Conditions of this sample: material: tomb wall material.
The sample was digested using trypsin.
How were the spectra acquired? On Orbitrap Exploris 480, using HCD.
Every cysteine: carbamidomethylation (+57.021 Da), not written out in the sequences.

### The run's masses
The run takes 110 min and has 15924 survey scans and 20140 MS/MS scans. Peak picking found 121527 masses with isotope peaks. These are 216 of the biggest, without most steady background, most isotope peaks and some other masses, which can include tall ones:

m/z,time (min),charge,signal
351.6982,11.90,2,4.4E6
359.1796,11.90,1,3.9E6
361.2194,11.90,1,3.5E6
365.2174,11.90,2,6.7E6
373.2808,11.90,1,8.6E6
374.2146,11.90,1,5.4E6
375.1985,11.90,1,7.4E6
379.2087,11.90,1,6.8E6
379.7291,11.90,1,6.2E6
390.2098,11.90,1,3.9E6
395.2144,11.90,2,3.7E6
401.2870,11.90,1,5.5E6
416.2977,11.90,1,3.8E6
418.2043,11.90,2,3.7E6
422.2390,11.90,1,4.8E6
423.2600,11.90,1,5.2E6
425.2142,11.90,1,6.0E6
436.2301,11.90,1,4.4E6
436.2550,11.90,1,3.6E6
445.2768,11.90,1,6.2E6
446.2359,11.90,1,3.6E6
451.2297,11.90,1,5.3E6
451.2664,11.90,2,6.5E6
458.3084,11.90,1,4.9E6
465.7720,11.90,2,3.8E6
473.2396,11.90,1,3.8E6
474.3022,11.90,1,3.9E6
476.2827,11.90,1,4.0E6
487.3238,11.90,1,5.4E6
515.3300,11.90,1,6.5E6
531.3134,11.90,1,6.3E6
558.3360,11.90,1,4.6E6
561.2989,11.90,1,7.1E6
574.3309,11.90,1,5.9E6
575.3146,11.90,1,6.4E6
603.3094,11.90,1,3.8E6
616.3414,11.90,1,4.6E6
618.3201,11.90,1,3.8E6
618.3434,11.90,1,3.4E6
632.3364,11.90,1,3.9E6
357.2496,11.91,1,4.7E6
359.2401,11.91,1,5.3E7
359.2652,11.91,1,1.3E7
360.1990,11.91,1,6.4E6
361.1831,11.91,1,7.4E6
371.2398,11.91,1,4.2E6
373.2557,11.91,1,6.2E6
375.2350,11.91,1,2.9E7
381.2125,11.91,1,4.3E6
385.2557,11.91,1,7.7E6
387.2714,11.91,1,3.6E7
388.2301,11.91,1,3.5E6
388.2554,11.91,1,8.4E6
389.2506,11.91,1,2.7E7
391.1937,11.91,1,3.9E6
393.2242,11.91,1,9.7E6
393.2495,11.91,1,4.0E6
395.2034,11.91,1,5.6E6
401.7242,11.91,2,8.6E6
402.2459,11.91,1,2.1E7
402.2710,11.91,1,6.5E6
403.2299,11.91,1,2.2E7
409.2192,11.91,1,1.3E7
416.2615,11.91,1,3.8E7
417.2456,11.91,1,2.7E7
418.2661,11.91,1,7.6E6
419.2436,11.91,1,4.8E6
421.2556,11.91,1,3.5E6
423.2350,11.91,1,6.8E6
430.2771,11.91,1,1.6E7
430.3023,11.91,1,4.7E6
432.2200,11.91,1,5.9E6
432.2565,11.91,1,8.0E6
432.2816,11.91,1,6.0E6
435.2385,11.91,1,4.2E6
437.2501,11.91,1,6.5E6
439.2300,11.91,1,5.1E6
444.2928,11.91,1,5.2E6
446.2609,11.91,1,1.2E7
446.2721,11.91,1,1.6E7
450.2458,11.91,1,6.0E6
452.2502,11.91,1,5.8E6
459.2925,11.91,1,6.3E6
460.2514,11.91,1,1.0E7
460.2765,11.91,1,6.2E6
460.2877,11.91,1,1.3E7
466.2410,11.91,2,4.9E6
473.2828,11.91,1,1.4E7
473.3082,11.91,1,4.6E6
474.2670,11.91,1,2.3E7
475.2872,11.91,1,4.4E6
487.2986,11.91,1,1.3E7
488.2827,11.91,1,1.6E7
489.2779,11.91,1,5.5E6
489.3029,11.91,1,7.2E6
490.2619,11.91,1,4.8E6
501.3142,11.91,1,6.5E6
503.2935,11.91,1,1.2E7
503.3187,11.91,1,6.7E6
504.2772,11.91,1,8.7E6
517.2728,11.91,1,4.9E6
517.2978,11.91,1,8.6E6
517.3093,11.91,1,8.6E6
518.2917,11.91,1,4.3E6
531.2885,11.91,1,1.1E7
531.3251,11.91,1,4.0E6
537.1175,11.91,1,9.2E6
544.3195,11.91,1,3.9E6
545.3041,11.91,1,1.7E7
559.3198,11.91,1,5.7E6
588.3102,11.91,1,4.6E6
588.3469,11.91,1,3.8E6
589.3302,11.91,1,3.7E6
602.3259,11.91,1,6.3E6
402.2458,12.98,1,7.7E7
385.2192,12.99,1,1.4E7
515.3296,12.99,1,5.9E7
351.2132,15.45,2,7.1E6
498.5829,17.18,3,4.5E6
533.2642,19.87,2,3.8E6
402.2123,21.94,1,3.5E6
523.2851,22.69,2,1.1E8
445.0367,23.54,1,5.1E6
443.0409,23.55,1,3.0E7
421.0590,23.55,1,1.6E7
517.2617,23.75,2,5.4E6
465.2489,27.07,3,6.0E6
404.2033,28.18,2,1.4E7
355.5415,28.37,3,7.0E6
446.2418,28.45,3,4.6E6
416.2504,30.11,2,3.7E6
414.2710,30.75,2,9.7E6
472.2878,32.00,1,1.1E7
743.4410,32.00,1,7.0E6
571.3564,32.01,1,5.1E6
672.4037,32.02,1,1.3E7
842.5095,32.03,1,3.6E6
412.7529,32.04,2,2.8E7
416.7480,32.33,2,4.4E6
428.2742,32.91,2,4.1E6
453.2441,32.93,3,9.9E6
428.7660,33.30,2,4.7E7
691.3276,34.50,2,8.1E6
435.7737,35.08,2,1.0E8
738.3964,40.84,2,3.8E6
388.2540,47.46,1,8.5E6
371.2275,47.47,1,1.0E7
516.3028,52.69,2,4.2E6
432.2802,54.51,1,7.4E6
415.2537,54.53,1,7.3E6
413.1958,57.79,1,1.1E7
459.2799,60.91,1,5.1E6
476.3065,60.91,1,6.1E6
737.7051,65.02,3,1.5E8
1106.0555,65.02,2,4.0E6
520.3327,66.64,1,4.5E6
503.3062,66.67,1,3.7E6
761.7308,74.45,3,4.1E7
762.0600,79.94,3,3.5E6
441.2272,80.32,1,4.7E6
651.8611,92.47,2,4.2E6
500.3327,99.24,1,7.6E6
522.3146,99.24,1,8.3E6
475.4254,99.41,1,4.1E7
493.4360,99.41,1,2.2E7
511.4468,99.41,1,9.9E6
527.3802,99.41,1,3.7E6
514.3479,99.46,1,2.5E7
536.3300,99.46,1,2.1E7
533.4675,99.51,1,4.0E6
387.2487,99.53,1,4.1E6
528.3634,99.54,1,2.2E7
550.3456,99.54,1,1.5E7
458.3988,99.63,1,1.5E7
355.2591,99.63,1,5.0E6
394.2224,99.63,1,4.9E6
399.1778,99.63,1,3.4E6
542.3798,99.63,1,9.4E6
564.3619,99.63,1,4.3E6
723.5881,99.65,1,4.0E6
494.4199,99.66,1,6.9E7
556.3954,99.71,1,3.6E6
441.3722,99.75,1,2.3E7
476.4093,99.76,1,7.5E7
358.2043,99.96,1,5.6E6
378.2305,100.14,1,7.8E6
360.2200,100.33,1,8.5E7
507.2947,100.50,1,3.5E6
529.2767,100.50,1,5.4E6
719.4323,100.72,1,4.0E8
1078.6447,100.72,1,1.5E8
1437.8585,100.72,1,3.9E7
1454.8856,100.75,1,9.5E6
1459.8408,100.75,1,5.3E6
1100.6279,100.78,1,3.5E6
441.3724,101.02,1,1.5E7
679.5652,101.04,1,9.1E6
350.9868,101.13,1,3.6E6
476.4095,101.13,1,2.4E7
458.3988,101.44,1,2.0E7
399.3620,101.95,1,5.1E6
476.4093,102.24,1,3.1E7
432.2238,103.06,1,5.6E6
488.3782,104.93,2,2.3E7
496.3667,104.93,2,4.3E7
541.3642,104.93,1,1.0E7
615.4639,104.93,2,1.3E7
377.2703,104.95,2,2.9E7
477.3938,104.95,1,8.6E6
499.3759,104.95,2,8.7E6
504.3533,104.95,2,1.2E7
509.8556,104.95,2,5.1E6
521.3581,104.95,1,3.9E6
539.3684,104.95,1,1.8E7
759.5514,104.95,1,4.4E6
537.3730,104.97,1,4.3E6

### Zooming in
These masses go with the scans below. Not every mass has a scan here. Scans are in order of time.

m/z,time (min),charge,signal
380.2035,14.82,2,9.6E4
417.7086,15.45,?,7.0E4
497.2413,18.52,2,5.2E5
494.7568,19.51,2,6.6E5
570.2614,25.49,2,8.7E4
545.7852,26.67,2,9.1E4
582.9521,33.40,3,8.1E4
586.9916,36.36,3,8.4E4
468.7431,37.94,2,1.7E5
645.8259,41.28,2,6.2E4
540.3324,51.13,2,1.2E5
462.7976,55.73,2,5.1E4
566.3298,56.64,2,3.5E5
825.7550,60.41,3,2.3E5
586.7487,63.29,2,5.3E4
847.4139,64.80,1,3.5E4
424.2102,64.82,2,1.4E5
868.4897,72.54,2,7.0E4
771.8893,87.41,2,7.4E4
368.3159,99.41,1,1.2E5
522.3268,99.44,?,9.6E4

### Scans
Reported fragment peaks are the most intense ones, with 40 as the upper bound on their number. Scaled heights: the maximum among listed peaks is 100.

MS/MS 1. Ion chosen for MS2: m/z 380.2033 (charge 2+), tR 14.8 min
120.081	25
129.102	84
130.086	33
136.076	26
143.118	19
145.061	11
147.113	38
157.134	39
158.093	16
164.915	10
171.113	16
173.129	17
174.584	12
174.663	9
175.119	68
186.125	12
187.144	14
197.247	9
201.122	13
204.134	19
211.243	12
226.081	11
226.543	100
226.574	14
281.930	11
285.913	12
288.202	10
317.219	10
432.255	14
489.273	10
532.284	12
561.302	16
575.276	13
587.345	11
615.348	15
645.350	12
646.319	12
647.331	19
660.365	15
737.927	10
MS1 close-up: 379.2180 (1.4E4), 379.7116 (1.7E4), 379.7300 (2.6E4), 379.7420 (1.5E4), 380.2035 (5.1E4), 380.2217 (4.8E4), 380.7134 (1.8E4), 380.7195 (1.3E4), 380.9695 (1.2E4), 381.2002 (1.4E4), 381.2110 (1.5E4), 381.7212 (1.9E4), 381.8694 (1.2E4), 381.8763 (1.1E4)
Explained peaks: no ion series assigned
Candidate: unknown

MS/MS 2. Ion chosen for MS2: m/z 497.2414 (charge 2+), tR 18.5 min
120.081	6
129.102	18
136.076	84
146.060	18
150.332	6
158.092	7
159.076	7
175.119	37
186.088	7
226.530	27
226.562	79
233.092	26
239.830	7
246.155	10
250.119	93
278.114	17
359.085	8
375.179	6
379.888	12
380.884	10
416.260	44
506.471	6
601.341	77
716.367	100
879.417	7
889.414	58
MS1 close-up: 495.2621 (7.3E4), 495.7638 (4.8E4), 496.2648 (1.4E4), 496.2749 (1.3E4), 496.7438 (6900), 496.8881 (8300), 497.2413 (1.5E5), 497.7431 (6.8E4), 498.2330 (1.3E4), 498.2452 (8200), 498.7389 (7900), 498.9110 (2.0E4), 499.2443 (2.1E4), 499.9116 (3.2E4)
Explained peaks: 175.119 y1 +R; 246.155 y2 +A; 416.260 y4 +GL; 601.341 y6 +GQ; 716.367 y7 +D; 879.417 y8 +Y; 278.114 b2 +NY; 158.092 y1-NH3; 250.119 a2; 186.088 internal GQ; 136.076 immonium Y
Candidate: NYDGQGLAR
Conf.: very high, 99%

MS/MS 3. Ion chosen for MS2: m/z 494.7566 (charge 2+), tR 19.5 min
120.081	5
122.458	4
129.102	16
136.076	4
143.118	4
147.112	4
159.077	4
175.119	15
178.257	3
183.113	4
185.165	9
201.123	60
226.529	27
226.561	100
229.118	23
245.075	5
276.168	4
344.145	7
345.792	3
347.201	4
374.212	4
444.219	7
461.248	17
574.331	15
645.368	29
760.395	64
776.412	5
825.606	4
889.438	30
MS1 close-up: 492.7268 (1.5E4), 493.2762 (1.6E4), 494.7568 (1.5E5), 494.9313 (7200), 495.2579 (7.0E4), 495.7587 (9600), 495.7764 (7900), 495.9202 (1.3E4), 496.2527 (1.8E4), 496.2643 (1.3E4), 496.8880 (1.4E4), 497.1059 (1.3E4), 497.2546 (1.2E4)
Explained peaks: no ion series assigned
Candidate: unidentified

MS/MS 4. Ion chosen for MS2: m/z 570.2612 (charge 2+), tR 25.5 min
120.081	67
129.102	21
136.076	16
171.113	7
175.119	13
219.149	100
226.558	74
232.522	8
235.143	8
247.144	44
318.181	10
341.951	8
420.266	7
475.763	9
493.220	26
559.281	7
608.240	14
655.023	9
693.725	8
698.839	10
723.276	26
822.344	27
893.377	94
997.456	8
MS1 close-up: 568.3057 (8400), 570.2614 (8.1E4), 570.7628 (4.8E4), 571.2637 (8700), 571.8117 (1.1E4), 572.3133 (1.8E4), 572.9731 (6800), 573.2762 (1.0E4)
Explained peaks: 175.119 y1 +R; 493.220 y4 +CGT; 608.240 y5 +D; 723.276 y6 +D; 822.344 y7 +V; 893.377 y8 +A; 247.144 b2 +FV; 318.181 b3 +A; 219.149 a2; 171.113 internal VA; 120.081 immonium F
Candidate: FVAVDDCGTR
Conf.: very high, 99%

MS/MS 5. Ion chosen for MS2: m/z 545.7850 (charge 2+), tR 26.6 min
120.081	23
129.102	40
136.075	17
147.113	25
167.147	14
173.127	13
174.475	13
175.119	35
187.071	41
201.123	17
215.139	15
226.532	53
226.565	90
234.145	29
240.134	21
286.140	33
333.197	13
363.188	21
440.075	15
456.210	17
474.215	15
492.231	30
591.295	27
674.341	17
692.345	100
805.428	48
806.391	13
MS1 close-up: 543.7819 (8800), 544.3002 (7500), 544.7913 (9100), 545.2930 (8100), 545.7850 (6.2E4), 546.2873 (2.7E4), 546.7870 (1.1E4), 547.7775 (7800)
Explained peaks: no ion series assigned
Candidate: none found

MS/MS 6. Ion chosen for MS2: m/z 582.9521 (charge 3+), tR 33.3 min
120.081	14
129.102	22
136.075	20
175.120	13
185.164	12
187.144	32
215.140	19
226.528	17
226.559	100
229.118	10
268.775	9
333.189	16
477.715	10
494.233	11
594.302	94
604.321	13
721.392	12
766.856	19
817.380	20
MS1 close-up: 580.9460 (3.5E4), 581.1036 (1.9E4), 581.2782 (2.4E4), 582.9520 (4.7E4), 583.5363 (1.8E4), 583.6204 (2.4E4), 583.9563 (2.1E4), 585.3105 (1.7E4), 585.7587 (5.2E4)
Explained peaks: 175.120 y1 +R; 333.189 y3 +TG; 594.302 y11²⁺; 766.856 y14²⁺ +TED; 817.380 y15²⁺ +T; 215.140 b2 +IT; 187.144 a2; 120.081 immonium F
Candidate: ITTEDPANGFRPDTGR
Conf.: high, 90%

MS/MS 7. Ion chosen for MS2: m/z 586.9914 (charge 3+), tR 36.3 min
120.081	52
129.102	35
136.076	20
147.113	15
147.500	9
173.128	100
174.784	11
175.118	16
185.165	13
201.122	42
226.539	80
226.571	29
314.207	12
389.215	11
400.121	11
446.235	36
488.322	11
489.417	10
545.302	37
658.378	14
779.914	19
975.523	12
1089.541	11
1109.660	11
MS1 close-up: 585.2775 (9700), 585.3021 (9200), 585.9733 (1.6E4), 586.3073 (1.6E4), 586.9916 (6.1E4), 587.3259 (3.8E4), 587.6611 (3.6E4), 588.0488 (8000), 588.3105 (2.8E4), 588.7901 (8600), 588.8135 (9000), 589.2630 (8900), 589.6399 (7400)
Explained peaks: 147.113 y1 +K; 389.215 y4 +GQG; 446.235 y5 +G; 545.302 y6 +V; 658.378 y7 +I; 1089.541 y11; 779.914 y15²⁺; 201.122 b2 +TV; 314.207 b3 +I; 129.102 y1-H2O; 173.128 a2
Candidate: TVIIDKDNTTIVGGQGK
Conf.: very high, 99%

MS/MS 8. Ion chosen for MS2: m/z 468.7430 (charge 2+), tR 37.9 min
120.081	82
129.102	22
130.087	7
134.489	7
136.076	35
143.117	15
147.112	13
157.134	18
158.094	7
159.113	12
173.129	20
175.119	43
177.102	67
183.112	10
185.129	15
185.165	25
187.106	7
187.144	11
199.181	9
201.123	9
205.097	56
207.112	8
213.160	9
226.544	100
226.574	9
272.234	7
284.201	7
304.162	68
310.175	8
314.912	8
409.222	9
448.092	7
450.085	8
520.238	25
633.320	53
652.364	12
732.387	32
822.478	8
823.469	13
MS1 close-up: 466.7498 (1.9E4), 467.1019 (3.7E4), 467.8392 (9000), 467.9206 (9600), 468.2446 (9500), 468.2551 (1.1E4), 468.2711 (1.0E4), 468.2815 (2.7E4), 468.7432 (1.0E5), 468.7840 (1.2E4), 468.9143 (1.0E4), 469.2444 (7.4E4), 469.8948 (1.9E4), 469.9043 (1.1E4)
Explained peaks: 175.119 y1 +R; 520.238 y4 +TDE; 732.387 y6 +VI; 205.097 b2 +GF; 304.162 b3 +V; 633.320 b6 +ITD; 158.094 y1-NH3; 177.102 a2; 185.165 internal VI-CO; 213.160 internal VI; 120.081 immonium F
Candidate: GFVITDER
Conf.: high, 95%

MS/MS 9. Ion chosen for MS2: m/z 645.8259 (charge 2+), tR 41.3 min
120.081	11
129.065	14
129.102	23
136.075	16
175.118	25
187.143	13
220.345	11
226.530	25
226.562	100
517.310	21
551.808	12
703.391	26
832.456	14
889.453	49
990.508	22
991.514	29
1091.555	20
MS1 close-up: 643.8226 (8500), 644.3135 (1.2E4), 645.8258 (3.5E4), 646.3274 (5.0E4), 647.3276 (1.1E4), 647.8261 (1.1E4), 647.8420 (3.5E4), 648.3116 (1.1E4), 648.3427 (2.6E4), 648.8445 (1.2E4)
Explained peaks: 175.118 y1 +R; 517.310 y5; 703.391 y6 +W; 889.453 y8 +GE; 990.508 y9 +T; 1091.555 y10 +T; 129.065 b2 +AG
Candidate: AGATTGEWAGTLR
Conf.: very high, 99%

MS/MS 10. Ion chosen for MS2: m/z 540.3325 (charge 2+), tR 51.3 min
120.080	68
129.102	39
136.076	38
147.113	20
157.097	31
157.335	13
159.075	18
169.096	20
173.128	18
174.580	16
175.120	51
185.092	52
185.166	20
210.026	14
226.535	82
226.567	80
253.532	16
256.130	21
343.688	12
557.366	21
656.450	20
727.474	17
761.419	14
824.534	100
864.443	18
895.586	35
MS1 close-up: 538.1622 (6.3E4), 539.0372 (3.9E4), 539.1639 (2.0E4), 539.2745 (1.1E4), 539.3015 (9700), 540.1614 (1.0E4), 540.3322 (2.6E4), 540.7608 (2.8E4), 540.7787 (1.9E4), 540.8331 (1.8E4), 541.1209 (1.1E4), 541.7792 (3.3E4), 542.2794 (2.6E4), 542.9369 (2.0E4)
Explained peaks: 175.120 y1 +R; 557.366 y5; 656.450 y6 +V; 727.474 y7 +A; 824.534 y8 +P; 895.586 y9 +A; 185.092 b2 +SP; 256.130 b3 +A; 157.097 a2; 169.096 internal PA
Candidate: SPAPAVVVALR
Conf.: very high, 99%

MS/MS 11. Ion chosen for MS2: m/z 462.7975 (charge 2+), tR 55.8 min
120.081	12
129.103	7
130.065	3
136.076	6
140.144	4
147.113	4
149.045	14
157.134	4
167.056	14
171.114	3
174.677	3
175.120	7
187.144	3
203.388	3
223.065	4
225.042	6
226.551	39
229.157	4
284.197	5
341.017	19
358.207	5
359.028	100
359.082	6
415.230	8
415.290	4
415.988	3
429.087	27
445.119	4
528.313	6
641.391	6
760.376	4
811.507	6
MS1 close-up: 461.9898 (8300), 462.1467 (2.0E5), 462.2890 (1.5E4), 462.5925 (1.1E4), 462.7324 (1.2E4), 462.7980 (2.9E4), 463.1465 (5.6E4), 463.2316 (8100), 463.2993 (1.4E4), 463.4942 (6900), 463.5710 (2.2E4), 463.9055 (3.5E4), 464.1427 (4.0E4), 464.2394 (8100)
Explained peaks: 147.113 y1 +K; 358.207 y4 +PGG; 415.230 y5 +G; 528.313 y6 +I; 641.391 y7 +L; 811.507 y9 +GL; 171.114 b2 +IG; 284.197 b3 +L; 129.103 y1-H2O
Candidate: IGLLIGPGGK
Conf.: high, 90%

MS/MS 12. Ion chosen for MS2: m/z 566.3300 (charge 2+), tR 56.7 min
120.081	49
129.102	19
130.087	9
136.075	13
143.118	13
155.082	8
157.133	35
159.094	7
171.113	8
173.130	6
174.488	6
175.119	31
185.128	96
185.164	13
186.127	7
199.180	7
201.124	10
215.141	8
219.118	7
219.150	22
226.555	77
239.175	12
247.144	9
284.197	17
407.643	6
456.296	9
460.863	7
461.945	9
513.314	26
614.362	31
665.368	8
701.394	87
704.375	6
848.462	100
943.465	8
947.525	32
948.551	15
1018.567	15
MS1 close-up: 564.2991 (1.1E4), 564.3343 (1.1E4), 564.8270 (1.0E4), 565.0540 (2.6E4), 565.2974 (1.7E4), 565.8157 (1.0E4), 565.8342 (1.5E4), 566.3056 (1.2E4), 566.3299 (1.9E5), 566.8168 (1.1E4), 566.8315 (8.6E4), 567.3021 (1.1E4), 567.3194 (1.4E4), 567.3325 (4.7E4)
Explained peaks: 175.119 y1 +R; 456.296 y4 +PAI; 513.314 y5 +G; 614.362 y6 +T; 701.394 y7 +S; 848.462 y8 +F; 947.525 y9 +V; 1018.567 y10 +A; 185.128 b2 +LA; 284.197 b3 +V; 157.133 a2; 143.118 internal AV-CO; 155.082 internal GP; 171.113 internal AV; 219.150 internal VF-CO; 247.144 internal VF; 120.081 immonium F
Candidate: LAVFSTGPAIR
Conf.: very high, 99%

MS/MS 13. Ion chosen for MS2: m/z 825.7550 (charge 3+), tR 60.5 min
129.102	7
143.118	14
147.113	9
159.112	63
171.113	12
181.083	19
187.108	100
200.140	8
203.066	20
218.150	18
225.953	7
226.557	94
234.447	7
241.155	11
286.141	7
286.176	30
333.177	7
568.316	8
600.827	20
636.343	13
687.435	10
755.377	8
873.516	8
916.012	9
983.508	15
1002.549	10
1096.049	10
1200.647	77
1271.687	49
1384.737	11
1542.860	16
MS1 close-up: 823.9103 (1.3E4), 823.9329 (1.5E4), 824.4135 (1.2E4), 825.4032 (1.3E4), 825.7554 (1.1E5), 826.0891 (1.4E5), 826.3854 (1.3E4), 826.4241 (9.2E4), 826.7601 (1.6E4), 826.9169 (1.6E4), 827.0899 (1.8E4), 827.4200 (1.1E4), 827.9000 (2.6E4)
Explained peaks: 147.113 y1 +K; 218.150 y2 +A; 333.177 y3 +D; 687.435 y6 +KLI; 873.516 y8 +AD; 1002.549 y9 +E; 1200.647 y11 +PT; 600.827 y11²⁺; 1271.687 y12 +A; 636.343 y12²⁺; 1542.860 y15 +SAI; 187.108 b2 +SV; 286.176 b3 +V; 129.102 y1-H2O; 200.140 y2-H2O; 159.112 a2; 143.118 internal VA-CO; 171.113 internal VA; 203.066 internal DS; 286.141 internal VAD
Candidate: SVVADSGDTTSAIAPTEADKLIDAK
Conf.: high, 90%

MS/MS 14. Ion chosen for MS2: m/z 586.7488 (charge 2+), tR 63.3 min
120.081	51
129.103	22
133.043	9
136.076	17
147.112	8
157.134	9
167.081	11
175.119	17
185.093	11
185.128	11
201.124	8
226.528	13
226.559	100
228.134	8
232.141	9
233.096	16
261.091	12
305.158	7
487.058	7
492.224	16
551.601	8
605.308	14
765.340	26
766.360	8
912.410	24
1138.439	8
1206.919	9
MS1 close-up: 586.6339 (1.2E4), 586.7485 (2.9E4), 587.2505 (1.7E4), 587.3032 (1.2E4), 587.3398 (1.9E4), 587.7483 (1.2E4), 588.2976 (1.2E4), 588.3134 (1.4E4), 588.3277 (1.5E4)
Explained peaks: 175.119 y1 +R; 232.141 y2 +G; 492.224 y4 +ME; 605.308 y5 +L; 765.340 y6 +C; 912.410 y7 +F; 261.091 b2 +EM; 233.096 a2; 120.081 immonium F; 133.043 immonium C(cam)
Candidate: EMFCLMEGR
Conf.: very high, 99%

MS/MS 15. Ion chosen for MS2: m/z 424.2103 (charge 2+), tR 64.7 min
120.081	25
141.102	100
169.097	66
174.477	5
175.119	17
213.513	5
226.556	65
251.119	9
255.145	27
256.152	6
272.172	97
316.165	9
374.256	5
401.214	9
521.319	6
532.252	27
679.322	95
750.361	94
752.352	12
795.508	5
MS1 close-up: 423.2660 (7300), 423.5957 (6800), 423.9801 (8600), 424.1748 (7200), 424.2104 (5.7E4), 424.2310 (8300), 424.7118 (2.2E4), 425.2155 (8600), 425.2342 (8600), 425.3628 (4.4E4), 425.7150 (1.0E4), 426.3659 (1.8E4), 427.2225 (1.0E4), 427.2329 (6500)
Explained peaks: 175.119 y1 +R; 272.172 y2 +P; 401.214 y3 +E; 532.252 y4 +M; 679.322 y5 +F; 750.361 y6 +A; 169.097 b2 +PA; 316.165 b3 +F; 255.145 y2-NH3; 141.102 a2; 120.081 immonium F
Candidate: PAFMEPR
Conf.: very high, 99%

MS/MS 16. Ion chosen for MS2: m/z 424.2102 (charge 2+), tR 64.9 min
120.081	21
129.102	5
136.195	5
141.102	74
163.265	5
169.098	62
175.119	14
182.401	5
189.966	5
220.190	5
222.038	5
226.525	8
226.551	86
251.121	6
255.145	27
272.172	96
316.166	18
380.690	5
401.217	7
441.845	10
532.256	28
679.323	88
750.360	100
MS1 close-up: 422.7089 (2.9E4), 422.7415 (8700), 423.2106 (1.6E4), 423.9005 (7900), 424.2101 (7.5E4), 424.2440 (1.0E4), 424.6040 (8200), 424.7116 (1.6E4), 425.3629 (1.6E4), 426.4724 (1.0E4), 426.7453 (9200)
The same precursor as scan 15 and at about the same time. Shared peaks include scan 15's b2, b3, y1, y2, y3, y4, y5 and y6.
Explained peaks: 175.119 y1 +R; 272.172 y2 +P; 401.217 y3 +E; 532.256 y4 +M; 679.323 y5 +F; 750.360 y6 +A; 169.098 b2 +PA; 316.166 b3 +F; 255.145 y2-NH3; 141.102 a2; 120.081 immonium F
Candidate: PAFMEPR
Conf.: very high, 99%

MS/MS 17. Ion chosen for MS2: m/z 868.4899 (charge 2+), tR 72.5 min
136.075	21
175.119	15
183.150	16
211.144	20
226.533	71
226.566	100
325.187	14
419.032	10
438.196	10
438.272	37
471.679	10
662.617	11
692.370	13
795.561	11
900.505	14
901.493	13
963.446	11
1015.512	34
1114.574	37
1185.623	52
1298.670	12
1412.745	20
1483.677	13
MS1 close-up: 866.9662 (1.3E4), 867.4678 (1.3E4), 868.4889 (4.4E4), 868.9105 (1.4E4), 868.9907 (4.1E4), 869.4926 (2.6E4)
Explained peaks: 175.119 y1 +R; 900.505 y9; 1015.512 y10 +D; 1114.574 y11 +V; 1185.623 y12 +A; 1412.745 y14 +NI; 211.144 b2 +IP; 438.272 b4 +LN; 183.150 a2; 325.187 internal PLN
Candidate: IPLNIAVDQEGGALVAR
Conf.: very high, 99%

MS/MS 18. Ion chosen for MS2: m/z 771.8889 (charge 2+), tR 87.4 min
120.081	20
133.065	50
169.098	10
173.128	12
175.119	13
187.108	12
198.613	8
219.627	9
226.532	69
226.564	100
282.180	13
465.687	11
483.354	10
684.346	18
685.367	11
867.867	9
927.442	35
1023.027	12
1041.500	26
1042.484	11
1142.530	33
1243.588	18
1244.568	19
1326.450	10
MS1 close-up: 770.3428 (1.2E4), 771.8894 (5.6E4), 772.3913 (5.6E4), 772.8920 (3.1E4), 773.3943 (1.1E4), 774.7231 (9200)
Explained peaks: 175.119 y1 +R; 684.346 y5; 927.442 y7 +GW; 1041.500 y8 +N; 1142.530 y9 +T; 1243.588 y10 +T; 187.108 b2 +VS; 169.098 b2-H2O; 282.180 b3-H2O; 120.081 immonium F
Candidate: VSLTTNGWTNFFR
Conf.: very high, 99%

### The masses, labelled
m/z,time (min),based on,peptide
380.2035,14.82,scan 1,unassigned
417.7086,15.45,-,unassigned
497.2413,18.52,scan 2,NYDGQGLAR
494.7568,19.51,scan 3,unassigned
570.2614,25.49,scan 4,FVAVDDCGTR
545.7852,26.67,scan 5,unassigned
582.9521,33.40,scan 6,ITTEDPANGFRPDTGR
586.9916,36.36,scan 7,TVIIDKDNTTIVGGQGK
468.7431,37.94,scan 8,GFVITDER
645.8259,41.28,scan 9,AGATTGEWAGTLR
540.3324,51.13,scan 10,SPAPAVVVALR
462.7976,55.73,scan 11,IGLLIGPGGK
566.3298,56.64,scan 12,LAVFSTGPAIR
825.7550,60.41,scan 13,SVVADSGDTTSAIAPTEADKLIDAK
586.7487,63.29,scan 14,EMFCLMEGR
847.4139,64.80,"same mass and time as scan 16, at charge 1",PAFMEPR
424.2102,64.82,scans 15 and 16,PAFMEPR
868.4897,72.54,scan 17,IPLNIAVDQEGGALVAR
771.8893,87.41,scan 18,VSLTTNGWTNFFR
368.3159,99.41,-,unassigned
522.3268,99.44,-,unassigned